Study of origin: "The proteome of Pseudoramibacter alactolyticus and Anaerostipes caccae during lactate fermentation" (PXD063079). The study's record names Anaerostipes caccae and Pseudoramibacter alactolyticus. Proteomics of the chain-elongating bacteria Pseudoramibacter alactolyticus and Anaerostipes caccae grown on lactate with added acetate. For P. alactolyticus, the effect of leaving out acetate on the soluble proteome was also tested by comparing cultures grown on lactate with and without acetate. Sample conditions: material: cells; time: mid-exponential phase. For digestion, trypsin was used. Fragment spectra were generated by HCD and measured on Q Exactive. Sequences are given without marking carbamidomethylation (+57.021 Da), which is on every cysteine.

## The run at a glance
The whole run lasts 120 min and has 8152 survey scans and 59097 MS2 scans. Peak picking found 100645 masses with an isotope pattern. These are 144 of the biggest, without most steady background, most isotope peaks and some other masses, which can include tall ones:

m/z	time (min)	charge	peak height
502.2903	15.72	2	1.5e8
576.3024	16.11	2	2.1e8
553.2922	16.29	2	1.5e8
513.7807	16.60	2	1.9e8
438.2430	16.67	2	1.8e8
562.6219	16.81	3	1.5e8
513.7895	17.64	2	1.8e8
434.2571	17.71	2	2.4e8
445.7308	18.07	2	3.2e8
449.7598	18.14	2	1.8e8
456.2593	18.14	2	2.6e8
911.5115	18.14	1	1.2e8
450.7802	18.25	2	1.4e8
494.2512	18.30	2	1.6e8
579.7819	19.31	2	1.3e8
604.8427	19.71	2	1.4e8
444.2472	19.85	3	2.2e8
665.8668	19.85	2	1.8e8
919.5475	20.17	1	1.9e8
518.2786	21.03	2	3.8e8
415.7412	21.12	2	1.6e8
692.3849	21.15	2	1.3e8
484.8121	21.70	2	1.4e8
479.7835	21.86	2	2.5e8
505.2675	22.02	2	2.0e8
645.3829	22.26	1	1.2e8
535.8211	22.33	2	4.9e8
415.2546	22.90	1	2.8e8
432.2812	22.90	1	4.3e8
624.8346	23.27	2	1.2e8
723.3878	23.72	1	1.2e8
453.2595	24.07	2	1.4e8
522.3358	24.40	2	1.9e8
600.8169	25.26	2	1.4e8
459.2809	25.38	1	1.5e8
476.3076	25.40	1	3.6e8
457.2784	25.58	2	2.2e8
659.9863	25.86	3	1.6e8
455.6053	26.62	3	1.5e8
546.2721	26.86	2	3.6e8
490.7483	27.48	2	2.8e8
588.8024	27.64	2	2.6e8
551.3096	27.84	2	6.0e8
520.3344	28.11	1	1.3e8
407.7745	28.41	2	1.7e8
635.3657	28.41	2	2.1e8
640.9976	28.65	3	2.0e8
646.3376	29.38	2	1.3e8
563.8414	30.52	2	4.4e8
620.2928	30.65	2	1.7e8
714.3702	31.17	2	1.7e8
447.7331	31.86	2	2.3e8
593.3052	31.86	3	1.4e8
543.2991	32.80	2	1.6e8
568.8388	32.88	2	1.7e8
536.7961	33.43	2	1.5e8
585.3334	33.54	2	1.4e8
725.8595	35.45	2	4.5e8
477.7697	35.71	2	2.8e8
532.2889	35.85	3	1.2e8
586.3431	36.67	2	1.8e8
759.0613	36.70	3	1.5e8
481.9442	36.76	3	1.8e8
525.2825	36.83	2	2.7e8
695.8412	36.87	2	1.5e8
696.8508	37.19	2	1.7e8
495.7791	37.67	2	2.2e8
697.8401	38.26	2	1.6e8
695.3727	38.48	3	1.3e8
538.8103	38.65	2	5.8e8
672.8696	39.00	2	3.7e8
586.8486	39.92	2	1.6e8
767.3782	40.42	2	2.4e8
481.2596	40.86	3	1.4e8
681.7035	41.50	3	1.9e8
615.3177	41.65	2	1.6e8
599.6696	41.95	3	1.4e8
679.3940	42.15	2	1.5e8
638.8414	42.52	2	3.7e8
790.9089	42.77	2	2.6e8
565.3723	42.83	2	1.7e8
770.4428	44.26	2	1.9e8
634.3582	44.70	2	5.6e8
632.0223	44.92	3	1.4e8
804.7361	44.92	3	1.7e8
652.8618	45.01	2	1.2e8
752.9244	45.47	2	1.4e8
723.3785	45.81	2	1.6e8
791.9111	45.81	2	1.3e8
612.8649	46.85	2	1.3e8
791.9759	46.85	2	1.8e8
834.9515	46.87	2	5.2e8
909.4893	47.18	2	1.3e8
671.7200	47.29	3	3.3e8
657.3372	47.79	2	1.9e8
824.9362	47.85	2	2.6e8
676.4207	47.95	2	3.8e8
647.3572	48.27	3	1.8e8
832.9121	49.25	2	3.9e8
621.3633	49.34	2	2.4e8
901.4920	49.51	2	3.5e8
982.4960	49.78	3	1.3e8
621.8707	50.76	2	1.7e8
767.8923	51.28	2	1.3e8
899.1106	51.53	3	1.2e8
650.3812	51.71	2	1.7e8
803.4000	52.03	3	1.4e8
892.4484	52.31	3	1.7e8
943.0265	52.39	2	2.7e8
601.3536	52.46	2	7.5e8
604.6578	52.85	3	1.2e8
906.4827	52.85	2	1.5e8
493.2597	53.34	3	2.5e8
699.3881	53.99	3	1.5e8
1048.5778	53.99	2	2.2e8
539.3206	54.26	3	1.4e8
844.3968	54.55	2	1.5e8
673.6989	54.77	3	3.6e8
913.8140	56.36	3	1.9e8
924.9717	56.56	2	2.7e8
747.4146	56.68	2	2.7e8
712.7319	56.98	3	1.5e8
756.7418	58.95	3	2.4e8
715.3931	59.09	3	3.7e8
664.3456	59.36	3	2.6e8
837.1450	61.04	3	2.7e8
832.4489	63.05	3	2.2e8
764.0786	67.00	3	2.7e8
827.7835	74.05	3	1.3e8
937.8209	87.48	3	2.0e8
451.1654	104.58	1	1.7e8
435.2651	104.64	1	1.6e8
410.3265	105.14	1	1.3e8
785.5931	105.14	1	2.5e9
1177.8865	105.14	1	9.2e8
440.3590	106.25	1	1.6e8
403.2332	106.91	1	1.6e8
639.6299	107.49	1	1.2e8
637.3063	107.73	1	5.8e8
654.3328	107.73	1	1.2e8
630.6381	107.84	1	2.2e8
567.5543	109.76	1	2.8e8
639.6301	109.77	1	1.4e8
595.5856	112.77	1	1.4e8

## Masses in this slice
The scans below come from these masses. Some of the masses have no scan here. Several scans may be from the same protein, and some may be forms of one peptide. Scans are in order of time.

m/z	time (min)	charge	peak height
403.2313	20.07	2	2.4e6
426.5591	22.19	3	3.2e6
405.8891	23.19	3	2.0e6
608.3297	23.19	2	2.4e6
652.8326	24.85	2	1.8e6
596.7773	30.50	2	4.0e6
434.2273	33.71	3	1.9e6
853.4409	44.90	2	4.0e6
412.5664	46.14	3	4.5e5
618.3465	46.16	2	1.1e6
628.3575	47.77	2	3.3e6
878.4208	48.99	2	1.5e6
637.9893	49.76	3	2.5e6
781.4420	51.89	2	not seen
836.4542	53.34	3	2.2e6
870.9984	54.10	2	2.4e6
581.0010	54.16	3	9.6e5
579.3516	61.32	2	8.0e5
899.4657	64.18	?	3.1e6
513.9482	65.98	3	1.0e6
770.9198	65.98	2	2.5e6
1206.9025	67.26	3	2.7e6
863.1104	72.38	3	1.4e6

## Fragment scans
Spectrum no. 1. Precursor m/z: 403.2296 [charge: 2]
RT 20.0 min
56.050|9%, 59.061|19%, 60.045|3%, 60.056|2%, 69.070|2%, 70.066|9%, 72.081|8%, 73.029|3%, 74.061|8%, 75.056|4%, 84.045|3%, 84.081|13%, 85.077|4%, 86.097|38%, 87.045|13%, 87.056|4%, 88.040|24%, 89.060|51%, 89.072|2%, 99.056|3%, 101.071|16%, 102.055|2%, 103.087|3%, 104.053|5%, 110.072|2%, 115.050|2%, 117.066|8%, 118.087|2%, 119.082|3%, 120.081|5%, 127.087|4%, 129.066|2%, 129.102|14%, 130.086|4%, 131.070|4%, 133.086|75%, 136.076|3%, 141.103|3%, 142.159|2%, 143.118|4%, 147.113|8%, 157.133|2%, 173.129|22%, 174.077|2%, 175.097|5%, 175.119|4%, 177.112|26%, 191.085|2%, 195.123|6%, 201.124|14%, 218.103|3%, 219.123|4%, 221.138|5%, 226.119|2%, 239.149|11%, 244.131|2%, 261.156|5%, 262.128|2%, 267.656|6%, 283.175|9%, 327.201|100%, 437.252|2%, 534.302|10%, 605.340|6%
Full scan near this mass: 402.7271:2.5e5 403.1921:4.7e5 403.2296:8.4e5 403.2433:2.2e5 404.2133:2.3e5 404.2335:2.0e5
Peak annotations: nothing assigned
Proposed sequence: unknown

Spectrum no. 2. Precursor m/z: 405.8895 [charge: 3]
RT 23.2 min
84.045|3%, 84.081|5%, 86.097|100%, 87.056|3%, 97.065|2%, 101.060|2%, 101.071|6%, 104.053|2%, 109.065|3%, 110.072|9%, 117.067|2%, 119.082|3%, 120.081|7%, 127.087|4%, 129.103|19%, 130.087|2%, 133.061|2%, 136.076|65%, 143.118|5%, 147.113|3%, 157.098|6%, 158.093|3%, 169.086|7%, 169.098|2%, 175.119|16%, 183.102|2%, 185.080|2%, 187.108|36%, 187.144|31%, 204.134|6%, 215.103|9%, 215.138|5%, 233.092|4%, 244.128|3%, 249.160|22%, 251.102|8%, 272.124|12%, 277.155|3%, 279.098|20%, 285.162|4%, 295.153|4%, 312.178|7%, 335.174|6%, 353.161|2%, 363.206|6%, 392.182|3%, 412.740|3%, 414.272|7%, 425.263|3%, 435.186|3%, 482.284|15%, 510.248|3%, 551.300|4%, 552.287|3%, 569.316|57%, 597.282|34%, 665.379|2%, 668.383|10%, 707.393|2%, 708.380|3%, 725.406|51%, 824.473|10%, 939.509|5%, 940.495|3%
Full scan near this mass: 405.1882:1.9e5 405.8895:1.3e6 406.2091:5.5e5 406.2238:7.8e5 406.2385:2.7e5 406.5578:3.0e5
Peak annotations:
175.119 y1+
312.178 y2+
425.263 y3+
482.284 y4+
569.316 y5+
285.162 y5++
668.383 y6+
725.406 y7+
363.206 y7++
824.473 y8+
412.740 y8++
939.509 y9+
277.155 b2+
392.182 b3+
158.093 y1-NH3+
295.153 y2-NH3+
551.300 y5-H2O+
552.287 y5-NH3+
707.393 y7-H2O+
708.380 y7-NH3+
249.160 a2+
129.103 internal VG-CO
157.098 internal VG
169.098 internal VS-H2O
187.108 internal VS
215.103 internal DV
244.128 internal GVS
251.102 internal YD-CO
272.124 internal DVG
279.098 internal YD
435.186 internal YDVG
86.097 immonium L/I
110.072 immonium H
136.076 immonium Y
Proposed sequence: IYDVGVSGLHR - 0.99
Source protein: PurE domain-containing protein (ANACAC_01942, B0MEE7, Anaerostipes caccae)

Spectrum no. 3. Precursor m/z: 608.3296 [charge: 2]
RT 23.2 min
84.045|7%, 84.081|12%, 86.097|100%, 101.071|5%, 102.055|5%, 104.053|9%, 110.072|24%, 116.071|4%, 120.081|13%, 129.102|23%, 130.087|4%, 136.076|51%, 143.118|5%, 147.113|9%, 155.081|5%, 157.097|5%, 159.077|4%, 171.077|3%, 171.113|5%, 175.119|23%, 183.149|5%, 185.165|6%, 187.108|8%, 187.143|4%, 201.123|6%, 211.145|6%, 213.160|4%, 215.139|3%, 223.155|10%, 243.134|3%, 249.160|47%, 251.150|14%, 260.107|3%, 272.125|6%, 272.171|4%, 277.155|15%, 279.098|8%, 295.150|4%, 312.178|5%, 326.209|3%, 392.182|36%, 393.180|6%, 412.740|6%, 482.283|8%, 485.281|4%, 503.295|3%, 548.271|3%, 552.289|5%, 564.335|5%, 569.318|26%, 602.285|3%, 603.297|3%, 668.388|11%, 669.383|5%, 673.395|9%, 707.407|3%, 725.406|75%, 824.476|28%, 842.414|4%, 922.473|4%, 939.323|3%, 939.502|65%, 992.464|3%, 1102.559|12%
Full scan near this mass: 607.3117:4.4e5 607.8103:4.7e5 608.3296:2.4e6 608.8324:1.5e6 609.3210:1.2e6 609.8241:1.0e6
The same neutral mass as scan 2, at another charge and at about the same time. Recurring here: scan 2's y2+, y4+, y5+, y6+, y7+, y8+, y8++ and y9+.
Peak annotations:
175.119 y1+
312.178 y2+
482.283 y4+
569.318 y5+
668.388 y6+
725.406 y7+
824.476 y8+
412.740 y8++
939.502 y9+
1102.559 y10+
277.155 b2+
392.182 b3+
548.271 b5+
295.150 y2-NH3+
552.289 y5-NH3+
922.473 y9-NH3+
249.160 a2+
129.102 internal VG-CO
143.118 internal GL-CO
157.097 internal VG
171.113 internal GL
187.108 internal VS
223.155 internal LH-CO
251.150 internal LH
272.125 internal DVG
279.098 internal YD
86.097 immonium L/I
110.072 immonium H
136.076 immonium Y
Proposed sequence: IYDVGVSGLHR - 0.99
Source protein: PurE domain-containing protein (ANACAC_01942, B0MEE7, Anaerostipes caccae)

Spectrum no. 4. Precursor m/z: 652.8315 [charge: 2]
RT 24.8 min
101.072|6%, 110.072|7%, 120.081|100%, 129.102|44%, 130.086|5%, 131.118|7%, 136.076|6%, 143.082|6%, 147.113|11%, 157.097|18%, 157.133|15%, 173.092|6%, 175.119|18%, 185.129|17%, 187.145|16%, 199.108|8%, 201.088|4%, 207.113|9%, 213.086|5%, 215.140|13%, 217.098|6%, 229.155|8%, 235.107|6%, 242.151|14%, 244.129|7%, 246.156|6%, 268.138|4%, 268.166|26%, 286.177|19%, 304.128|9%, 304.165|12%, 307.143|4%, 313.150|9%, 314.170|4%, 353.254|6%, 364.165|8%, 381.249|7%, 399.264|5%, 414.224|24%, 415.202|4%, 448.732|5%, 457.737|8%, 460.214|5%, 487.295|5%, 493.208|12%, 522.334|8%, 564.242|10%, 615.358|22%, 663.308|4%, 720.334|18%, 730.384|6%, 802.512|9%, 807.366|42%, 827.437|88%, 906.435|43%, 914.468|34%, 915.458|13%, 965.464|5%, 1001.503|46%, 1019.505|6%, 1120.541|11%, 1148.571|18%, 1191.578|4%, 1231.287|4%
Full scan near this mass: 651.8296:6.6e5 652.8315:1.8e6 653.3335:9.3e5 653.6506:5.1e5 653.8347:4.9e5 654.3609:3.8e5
Peak annotations:
175.119 y1+
246.156 y2+
487.295 y4+
615.358 y5+
730.384 y6+
827.437 y7+
414.224 y7++
914.468 y8+
457.737 y8++
1001.503 y9+
1148.571 y10+
157.097 b2+
304.165 b3+
448.732 y8-H2O++
460.214 b5-H2O+
129.102 a2+
207.113 internal FS-CO
213.086 internal PD
217.098 internal FS-H2O
235.107 internal FS
242.151 internal QL
101.072 immonium Q
120.081 immonium F
Proposed sequence: GVFSSPDQQLAR - 0.90
Source protein: Peptidase M16 inactive domain protein (ANACAC_02690, B0MGH7, Anaerostipes caccae)
Further peaks fit a co-eluting peptide: IATIVSGVAEGCK, charge 2, m/z 652.85; its peaks: y1+ 147.113, b2+ 185.129, b3+ 286.177, y2+ 307.143, y3+ 364.165, y4+ 493.208, y5+ 564.242, y7+ 720.334, y8+ 807.366, y9+ 906.435

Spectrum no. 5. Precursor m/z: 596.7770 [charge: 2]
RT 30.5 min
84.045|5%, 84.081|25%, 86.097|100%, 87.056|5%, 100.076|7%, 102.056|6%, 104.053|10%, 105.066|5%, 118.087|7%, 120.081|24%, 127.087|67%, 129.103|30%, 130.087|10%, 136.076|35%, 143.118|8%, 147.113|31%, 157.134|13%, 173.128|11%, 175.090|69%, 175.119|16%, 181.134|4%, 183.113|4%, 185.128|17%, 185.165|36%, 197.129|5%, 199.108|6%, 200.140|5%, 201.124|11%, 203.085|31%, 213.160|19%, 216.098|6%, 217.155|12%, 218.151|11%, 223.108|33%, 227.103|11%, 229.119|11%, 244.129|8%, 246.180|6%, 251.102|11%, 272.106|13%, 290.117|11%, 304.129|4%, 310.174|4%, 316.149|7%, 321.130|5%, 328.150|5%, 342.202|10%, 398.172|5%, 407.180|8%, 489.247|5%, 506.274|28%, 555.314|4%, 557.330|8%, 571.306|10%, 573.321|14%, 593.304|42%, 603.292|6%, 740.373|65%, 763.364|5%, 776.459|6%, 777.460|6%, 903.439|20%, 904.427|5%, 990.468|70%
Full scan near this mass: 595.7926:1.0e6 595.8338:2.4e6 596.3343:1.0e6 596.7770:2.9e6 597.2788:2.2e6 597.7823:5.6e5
Peak annotations:
175.119 y1+
506.274 y4+
593.304 y5+
740.373 y6+
903.439 y7+
990.468 y8+
203.085 b2+
290.117 b3+
489.247 y4-NH3+
272.106 b3-H2O+
175.090 a2+
223.108 internal SY-CO
251.102 internal SY
398.172 internal SYF
104.053 immonium M
120.081 immonium F
136.076 immonium Y
Proposed sequence: AMSYFSPYAR - 0.99
Source protein: Peptidase M16 inactive domain protein (ANACAC_02690, B0MGH7, Anaerostipes caccae)

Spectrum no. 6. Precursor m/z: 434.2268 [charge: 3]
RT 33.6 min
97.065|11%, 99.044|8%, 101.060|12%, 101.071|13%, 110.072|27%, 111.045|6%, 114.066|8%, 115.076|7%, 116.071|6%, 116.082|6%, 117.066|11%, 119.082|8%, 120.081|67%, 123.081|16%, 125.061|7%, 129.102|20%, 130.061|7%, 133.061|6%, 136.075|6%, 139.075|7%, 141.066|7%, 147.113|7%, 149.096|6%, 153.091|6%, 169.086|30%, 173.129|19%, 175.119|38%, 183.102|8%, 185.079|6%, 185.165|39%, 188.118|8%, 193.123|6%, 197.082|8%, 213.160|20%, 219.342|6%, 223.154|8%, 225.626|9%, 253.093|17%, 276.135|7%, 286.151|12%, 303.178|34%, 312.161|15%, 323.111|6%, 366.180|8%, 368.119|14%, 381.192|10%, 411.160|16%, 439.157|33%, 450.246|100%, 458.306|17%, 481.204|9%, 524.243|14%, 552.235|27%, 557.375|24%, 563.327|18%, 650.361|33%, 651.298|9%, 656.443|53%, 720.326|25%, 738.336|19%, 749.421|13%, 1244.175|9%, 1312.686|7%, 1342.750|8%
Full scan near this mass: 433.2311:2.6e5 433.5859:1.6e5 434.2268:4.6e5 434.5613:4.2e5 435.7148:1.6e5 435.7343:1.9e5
Peak annotations:
175.119 y1+
303.178 y2+
450.246 y3+
225.626 y3++
563.327 y4+
650.361 y5+
749.421 y6+
439.157 b4+
552.235 b5+
651.298 b6+
738.336 b7+
286.151 y2-NH3+
720.326 b7-H2O+
411.160 a4+
524.243 a5+
185.165 internal LV-CO
213.160 internal LV
253.093 internal DH
276.135 internal FQ
366.180 internal DHL
368.119 internal DDH
481.204 internal DDHL
101.071 immonium Q
110.072 immonium H
120.081 immonium F
Proposed sequence: ADDHLVSIFQR - 0.99
Source protein: PurE domain-containing protein (ANACAC_01942, B0MEE7, Anaerostipes caccae)

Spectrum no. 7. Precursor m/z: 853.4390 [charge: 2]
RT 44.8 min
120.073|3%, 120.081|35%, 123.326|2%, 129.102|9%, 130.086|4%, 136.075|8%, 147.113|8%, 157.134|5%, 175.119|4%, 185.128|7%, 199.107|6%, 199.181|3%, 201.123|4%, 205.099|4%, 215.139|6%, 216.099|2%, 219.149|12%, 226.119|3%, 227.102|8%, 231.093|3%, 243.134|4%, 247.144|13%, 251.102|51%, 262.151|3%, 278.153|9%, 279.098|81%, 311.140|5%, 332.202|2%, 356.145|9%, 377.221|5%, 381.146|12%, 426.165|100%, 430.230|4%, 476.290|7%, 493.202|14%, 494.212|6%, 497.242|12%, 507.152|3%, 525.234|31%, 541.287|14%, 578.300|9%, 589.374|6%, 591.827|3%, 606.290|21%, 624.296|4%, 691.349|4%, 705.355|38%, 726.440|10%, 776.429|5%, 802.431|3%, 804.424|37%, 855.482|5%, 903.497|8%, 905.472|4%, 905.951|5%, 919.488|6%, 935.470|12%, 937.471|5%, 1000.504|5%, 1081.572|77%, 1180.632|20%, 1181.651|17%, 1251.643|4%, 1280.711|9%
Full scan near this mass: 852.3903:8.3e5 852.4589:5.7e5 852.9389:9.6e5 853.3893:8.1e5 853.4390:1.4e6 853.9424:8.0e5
Peak annotations: nothing assigned
Proposed sequence: not identified

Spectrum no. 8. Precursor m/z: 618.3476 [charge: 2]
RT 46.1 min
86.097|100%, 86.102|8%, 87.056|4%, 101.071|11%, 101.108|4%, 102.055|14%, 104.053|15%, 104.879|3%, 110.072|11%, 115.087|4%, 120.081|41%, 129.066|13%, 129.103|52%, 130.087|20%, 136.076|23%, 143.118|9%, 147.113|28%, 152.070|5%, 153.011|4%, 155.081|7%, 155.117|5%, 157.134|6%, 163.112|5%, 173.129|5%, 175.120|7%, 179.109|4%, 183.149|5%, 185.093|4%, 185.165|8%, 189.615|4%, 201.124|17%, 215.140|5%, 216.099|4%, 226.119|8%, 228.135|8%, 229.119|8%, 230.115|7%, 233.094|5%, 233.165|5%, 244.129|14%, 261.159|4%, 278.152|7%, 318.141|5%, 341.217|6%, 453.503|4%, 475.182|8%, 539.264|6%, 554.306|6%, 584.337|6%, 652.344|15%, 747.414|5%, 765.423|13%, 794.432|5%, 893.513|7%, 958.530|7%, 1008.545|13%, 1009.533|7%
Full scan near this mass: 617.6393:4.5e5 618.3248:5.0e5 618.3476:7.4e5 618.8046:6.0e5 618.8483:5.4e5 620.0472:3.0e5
Peak annotations:
147.113 y1+
278.152 y2+
539.264 y4+
652.344 y5+
765.423 y6+
893.513 y7+
1008.545 y8+
554.306 y9++
129.066 b2+
228.135 b3+
584.337 b6+
958.530 b9+
129.103 y1-H2O+
130.087 y1-NH3+
794.432 b8-NH3+
101.071 a2+
244.129 internal DK
341.217 internal LLN
86.097 immonium L/I
87.056 immonium N
101.108 immonium K
104.053 immonium M
120.081 immonium F
Proposed sequence: GAVDKLLNFMK - 0.99
Source protein: Cell division protein SepF (sepF, B0M9T2, Anaerostipes caccae)

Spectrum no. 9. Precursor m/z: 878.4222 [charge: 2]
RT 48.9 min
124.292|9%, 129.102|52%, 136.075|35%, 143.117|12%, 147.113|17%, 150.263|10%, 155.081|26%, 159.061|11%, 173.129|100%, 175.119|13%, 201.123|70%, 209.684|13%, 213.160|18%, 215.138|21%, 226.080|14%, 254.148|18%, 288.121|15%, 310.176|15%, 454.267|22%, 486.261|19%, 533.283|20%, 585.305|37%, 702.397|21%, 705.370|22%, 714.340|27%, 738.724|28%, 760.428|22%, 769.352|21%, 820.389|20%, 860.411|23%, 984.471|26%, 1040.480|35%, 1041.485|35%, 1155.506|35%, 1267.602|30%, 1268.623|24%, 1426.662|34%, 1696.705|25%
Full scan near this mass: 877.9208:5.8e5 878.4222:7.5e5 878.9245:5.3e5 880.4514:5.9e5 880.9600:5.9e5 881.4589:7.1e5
Peak annotations:
147.113 y1+
310.176 y2+
585.305 y4+
714.340 y5+
1040.480 y7+
1267.602 y9+
201.123 b2+
1041.485 b9+
129.102 y1-H2O+
769.352 y12-NH3++
860.411 b8-H2O+
173.129 a2+
288.121 internal ESA
136.075 immonium Y
Proposed sequence: SLESALNYYEFQYK selected as M+1 - 0.85; SLESALN[Deamidated]YYEFQYK - 0.10
A deamidated peptide is hard to tell from a heavier isotope of the unmodified one.
Source protein: Peptidase M16 inactive domain protein (ANACAC_02690, B0MGH7, Anaerostipes caccae)

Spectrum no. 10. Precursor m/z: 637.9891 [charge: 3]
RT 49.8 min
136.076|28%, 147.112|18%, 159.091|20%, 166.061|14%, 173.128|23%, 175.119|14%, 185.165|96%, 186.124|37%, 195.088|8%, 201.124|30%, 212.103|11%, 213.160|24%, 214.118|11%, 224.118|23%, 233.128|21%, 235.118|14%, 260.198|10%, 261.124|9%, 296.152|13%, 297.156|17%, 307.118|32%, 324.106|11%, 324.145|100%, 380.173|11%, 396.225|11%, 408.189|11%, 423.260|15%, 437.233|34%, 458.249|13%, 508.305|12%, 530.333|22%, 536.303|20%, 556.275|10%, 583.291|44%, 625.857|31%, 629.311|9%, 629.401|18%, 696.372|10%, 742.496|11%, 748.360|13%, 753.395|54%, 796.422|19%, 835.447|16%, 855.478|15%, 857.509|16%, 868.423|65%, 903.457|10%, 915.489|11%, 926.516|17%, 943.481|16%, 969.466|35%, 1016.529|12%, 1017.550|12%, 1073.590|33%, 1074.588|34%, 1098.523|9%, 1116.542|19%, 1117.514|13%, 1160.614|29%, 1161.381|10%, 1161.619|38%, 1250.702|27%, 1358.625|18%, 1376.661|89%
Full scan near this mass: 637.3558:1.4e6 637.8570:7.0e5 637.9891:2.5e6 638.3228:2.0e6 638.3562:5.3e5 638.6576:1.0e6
Peak annotations:
147.112 y1+
260.198 y2+
423.260 y3+
583.291 y4+
696.372 y5+
753.395 y6+
868.423 y7+
969.466 y8+
1116.542 y9+
1376.661 y11+
213.160 b2+
536.303 b4+
796.422 b6+
943.481 b7+
1098.523 y9-H2O+
1358.625 y11-H2O+
748.360 y12-H2O++
185.165 a2+
508.305 a4+
915.489 a7+
233.128 internal PY-CO
235.118 internal HP
261.124 internal PY
296.152 internal WH-CO
324.145 internal WH
408.189 internal PYF
136.076 immonium Y
159.091 immonium W
Proposed sequence: VIWHPYFTN[Deamidated]GICYLK - 0.99
Source protein: Peptidase M16 inactive domain protein (ANACAC_02690, B0MGH7, Anaerostipes caccae)

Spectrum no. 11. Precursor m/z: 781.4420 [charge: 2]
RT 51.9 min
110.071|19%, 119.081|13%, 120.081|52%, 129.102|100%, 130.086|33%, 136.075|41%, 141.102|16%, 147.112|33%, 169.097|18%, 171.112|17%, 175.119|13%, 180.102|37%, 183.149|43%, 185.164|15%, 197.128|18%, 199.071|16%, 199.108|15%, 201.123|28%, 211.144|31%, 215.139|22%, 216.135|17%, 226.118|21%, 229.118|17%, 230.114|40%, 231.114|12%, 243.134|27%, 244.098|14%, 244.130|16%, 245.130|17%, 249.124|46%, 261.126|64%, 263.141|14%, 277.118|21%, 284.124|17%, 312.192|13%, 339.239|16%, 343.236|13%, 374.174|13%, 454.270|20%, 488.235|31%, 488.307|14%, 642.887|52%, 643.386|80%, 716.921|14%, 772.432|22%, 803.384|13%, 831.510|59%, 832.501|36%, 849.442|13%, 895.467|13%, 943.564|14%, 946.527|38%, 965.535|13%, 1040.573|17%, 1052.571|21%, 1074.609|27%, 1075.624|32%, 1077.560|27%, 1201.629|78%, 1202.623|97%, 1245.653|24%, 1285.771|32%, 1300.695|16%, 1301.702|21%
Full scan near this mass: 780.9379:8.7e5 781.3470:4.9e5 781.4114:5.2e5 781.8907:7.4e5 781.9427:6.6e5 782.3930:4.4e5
Peak annotations:
147.112 y1+
488.307 y4+
831.510 y7+
946.527 y8+
1074.609 y9+
642.887 y11++
277.118 b2+
374.174 b3+
1202.623 b10+
129.102 y1-H2O+
130.086 y1-NH3+
249.124 a2+
772.432 precursor-NH3++
339.239 internal PLK
454.270 internal PLKD
120.081 immonium F
643.386 y11++ iso1
Proposed sequence: EFPLKDPFVELVK selected as M+1 - 0.99
Source protein: Peptidase M16 inactive domain protein (ANACAC_02690, B0MGH7, Anaerostipes caccae)

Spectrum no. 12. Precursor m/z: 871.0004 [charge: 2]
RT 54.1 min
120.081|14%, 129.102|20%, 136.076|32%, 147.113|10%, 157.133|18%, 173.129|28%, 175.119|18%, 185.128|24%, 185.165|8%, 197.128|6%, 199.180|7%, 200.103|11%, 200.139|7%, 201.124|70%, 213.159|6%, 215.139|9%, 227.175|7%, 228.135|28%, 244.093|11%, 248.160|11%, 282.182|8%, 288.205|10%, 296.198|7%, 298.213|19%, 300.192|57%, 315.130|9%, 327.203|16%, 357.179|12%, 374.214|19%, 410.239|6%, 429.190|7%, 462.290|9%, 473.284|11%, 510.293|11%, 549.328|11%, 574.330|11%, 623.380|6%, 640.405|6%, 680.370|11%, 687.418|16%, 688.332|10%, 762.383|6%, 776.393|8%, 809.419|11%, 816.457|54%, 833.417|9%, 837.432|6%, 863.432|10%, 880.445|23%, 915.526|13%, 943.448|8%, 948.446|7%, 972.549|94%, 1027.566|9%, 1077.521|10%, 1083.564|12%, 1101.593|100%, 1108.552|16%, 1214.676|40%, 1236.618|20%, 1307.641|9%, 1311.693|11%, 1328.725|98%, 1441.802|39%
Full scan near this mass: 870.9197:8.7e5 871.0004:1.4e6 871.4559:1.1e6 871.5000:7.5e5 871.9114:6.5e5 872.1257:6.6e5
Peak annotations:
175.119 y1+
374.214 y3+
473.284 y4+
574.330 y5+
687.418 y6+
816.457 y7+
915.526 y8+
972.549 y9+
1101.593 y10+
1214.676 y11+
1328.725 y12+
1441.802 y13+
201.124 b2+
300.192 b3+
640.405 b6+
1311.693 y12-NH3+
282.182 b3-H2O+
510.293 b5-NH3+
623.380 b6-NH3+
173.129 a2+
185.165 internal VI-CO
197.128 internal LT-H2O
200.103 internal AQ
200.139 internal IN-CO
213.159 internal VI
215.139 internal LT
228.135 internal IN
327.203 internal VIN
357.179 internal NLE
Proposed sequence: TVVINLEGVELTVAQR - 0.99
Source protein: Cell division protein SepF (sepF, B0M9T2, Anaerostipes caccae)

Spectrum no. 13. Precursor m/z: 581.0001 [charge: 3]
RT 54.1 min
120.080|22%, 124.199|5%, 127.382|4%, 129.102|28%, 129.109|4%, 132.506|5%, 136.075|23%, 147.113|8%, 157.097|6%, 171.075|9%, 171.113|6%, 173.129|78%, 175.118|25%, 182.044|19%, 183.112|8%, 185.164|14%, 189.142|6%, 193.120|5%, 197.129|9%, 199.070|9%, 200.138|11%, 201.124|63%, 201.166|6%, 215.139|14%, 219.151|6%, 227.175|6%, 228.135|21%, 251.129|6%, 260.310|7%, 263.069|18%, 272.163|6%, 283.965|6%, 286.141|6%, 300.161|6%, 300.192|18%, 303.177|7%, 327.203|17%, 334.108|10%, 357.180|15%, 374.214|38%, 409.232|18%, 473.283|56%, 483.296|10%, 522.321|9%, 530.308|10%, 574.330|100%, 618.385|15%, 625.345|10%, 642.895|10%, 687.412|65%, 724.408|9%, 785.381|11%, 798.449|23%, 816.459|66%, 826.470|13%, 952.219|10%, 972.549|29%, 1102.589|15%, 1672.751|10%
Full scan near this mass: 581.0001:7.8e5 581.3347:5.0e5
Same neutral mass as scan 12, at another charge and at about the same time. The peaks in common include that scan's b3+, y1+, y3+, y4+, y5+, y6+, y7+ and y9+.
Peak annotations:
175.118 y1+
303.177 y2+
374.214 y3+
473.283 y4+
574.330 y5+
687.412 y6+
816.459 y7+
972.549 y9+
201.124 b2+
300.192 b3+
826.470 b8+
798.449 y7-H2O+
183.112 b2-H2O+
173.129 a2+
129.102 internal GV-CO
157.097 internal GV
171.113 internal VA
197.129 internal LT-H2O
200.138 internal IN-CO
215.139 internal LT
228.135 internal IN
272.163 internal TVA
286.141 internal EGV
327.203 internal VIN
Proposed sequence: TVVINLEGVELTVAQR - 0.99
Source protein: Cell division protein SepF (sepF, B0M9T2, Anaerostipes caccae)

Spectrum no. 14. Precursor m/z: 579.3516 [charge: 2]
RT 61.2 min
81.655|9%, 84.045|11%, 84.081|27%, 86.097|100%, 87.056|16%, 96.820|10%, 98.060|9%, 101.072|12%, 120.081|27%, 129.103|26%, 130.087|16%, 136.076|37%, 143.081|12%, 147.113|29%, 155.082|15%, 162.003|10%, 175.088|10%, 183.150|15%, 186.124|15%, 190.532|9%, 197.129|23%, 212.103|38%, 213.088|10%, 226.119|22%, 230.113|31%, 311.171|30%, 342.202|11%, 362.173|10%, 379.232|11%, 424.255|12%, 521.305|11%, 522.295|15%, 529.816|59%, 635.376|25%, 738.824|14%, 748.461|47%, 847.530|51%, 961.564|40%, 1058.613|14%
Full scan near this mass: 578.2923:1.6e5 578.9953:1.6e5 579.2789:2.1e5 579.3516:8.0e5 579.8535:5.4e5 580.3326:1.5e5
Peak annotations:
147.113 y1+
522.295 y4+
635.376 y5+
748.461 y6+
847.530 y7+
961.564 y8+
529.816 y9++
197.129 b2+
311.171 b3+
129.103 y1-H2O+
130.087 y1-NH3+
521.305 y9-NH3++
212.103 internal PN
342.202 internal LLD
424.255 internal PNVL
84.081 immonium K-NH3
86.097 immonium L/I
87.056 immonium N
120.081 immonium F
Proposed sequence: VPNVLLDFLK - 0.99
Source protein: 4Fe-4S binding domain protein (ANACAC_02174, B0MFS4, Anaerostipes caccae)

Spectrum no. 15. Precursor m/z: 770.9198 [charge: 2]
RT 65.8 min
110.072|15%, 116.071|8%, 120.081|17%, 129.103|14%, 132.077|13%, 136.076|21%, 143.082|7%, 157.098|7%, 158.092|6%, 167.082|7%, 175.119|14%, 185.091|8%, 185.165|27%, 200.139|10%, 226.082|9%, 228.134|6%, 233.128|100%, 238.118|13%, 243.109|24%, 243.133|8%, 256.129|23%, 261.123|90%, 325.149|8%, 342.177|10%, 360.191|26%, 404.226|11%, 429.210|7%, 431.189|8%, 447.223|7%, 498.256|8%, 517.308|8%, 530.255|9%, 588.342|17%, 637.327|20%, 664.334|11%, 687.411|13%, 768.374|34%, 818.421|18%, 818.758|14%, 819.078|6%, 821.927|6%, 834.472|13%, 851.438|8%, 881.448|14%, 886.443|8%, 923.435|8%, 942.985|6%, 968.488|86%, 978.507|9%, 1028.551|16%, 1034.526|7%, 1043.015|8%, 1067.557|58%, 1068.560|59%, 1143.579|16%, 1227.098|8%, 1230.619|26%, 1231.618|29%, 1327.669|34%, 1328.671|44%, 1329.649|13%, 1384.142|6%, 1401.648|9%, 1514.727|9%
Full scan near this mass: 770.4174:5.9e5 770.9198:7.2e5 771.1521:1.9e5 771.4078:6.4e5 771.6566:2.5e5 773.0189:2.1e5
Peak annotations:
175.119 y1+
637.327 y5+
768.374 y6+
881.448 y7+
968.488 y8+
1067.557 y9+
1230.619 y10+
1327.669 y11+
664.334 y11++
158.092 y1-NH3+
404.226 y3-NH3+
185.165 a2+
360.191 internal VPY
447.223 internal PYVS
120.081 immonium F
136.076 immonium Y
1068.560 y9+ iso1
1231.618 y10+ iso1
1328.671 y11+ iso1
Proposed sequence: LVPYVSLMSEVFR selected as M+1 - 0.99
Source protein: Peptidase M16 inactive domain protein (ANACAC_02690, B0MGH7, Anaerostipes caccae)

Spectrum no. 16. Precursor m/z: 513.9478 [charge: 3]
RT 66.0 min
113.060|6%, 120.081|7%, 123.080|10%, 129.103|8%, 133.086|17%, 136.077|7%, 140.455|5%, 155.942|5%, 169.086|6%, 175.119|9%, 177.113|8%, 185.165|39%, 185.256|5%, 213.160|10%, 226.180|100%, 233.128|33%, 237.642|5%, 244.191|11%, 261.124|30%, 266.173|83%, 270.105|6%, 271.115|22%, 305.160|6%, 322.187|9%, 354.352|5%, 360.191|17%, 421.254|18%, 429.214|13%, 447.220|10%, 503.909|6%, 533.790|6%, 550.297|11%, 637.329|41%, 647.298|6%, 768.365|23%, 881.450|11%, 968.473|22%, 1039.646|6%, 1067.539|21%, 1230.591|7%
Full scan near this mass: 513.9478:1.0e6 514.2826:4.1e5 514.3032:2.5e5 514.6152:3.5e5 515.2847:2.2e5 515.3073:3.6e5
Peak annotations:
175.119 y1+
322.187 y2+
421.254 y3+
550.297 y4+
637.329 y5+
768.365 y6+
881.450 y7+
968.473 y8+
1067.539 y9+
213.160 b2+
305.160 y2-NH3+
185.165 a2+
360.191 internal VPY
447.220 internal PYVS
120.081 immonium F
136.077 immonium Y
Proposed sequence: LVPYVSLMSEVFR - 0.99
Source protein: Peptidase M16 inactive domain protein (ANACAC_02690, B0MGH7, Anaerostipes caccae)

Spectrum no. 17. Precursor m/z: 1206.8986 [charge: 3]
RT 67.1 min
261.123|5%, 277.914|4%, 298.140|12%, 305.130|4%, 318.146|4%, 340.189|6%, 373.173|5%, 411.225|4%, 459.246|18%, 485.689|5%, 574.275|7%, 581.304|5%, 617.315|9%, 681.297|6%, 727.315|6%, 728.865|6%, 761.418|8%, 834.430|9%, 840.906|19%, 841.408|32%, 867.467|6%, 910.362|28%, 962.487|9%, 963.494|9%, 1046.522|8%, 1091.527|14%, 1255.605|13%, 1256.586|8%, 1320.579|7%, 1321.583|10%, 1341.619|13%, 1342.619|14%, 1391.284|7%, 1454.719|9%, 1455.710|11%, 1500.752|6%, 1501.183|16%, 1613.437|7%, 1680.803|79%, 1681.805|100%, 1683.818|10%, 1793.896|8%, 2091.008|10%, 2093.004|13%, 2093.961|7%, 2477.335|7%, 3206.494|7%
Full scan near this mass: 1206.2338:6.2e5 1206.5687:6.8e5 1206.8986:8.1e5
Peak annotations:
459.246 y3+
574.275 y4+
834.430 y6+
962.487 y7+
1091.527 y8+
1341.619 y10+
1454.719 y11+
1680.803 y13+
840.906 y13++
1793.896 y14+
2091.008 y17+
617.315 b6+
298.140 internal PEA
318.146 internal PYG
340.189 internal IPE
411.225 internal PEAI
841.408 y13++ iso1
963.494 y7+ iso1
1342.619 y10+ iso1
1681.805 y13+ iso1
Proposed sequence: SLLSDTPYGFESGGDPEAIPELSYEQFLDFHR selected as M+2 - 0.90
Source protein: Peptidase M16 inactive domain protein (ANACAC_02690, B0MGH7, Anaerostipes caccae)

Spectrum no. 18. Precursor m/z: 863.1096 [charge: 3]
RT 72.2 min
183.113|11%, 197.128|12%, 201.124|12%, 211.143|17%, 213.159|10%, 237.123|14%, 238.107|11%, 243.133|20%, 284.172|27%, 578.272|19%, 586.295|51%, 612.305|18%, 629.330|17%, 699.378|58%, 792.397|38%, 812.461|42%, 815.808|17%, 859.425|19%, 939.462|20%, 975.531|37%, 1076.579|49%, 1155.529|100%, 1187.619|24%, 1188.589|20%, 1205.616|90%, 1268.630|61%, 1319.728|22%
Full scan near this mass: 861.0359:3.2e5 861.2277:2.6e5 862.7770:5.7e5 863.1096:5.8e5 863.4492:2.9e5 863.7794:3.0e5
Peak annotations:
284.172 y2+
586.295 y5+
699.378 y6+
812.461 y7+
975.531 y8+
1076.579 y9+
1205.616 y10+
629.330 b6+
792.397 b7+
939.462 b8+
1155.529 b10+
578.272 b10++
1268.630 b11+
1187.619 y10-H2O+
1188.589 y10-NH3+
612.305 b6-NH3+
183.113 internal LS-H2O
201.124 internal LS
243.133 internal IE
Proposed sequence: KQLDGSYFTDLIETYLLSNTHK selected as M+1 - 0.99
Source protein: Peptidase M16 inactive domain protein (ANACAC_02690, B0MGH7, Anaerostipes caccae)

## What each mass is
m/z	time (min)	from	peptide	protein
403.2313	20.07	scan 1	not assigned	-
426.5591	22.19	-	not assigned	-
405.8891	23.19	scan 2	IYDVGVSGLHR	PurE domain-containing protein (B0MEE7)
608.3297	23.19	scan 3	IYDVGVSGLHR	PurE domain-containing protein (B0MEE7)
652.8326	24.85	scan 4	GVFSSPDQQLAR	Peptidase M16 inactive domain protein (B0MGH7)
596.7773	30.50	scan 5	AMSYFSPYAR	Peptidase M16 inactive domain protein (B0MGH7)
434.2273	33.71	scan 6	ADDHLVSIFQR	PurE domain-containing protein (B0MEE7)
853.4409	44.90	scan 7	not assigned	-
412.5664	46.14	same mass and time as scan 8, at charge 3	GAVDKLLNFMK	sepF
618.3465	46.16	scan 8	GAVDKLLNFMK	sepF
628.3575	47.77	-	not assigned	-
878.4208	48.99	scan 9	SLESALNYYEFQYK selected as M+1	Peptidase M16 inactive domain protein (B0MGH7)
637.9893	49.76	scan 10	VIWHPYFTN[Deamidated]GICYLK	Peptidase M16 inactive domain protein (B0MGH7)
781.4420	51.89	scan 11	EFPLKDPFVELVK selected as M+1	Peptidase M16 inactive domain protein (B0MGH7)
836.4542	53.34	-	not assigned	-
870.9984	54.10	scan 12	TVVINLEGVELTVAQR	sepF
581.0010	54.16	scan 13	TVVINLEGVELTVAQR	sepF
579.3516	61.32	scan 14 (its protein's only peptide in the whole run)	VPNVLLDFLK	4Fe-4S binding domain protein (B0MFS4) (rests on one peptide)
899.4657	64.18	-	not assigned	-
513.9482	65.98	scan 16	LVPYVSLMSEVFR	Peptidase M16 inactive domain protein (B0MGH7)
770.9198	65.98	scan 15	LVPYVSLMSEVFR selected as M+1	Peptidase M16 inactive domain protein (B0MGH7)
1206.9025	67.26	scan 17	SLLSDTPYGFESGGDPEAIPELSYEQFLDFHR selected as M+2	Peptidase M16 inactive domain protein (B0MGH7)
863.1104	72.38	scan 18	KQLDGSYFTDLIETYLLSNTHK selected as M+1	Peptidase M16 inactive domain protein (B0MGH7)

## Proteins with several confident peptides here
- Scans 2, 3 and 6: 2 peptides of PurE domain-containing protein (ANACAC_01942, B0MEE7, Anaerostipes caccae). These scans cover residues 57-67 and 147-157 of its 248 residues.
- Scans 4, 5, 9, 10, 11, 15, 16, 17 and 18: 8 peptides of Peptidase M16 inactive domain protein (ANACAC_02690, B0MGH7, Anaerostipes caccae). These scans cover residues 72-84, 163-174, 179-210, 376-389, 432-453, 541-555, 567-579 and 680-689 of its 966 residues.
- Scans 8, 12 and 13: 2 peptides of Cell division protein SepF (sepF, B0M9T2, Anaerostipes caccae). These scans cover residues 2-12 and 109-124 of its 176 residues.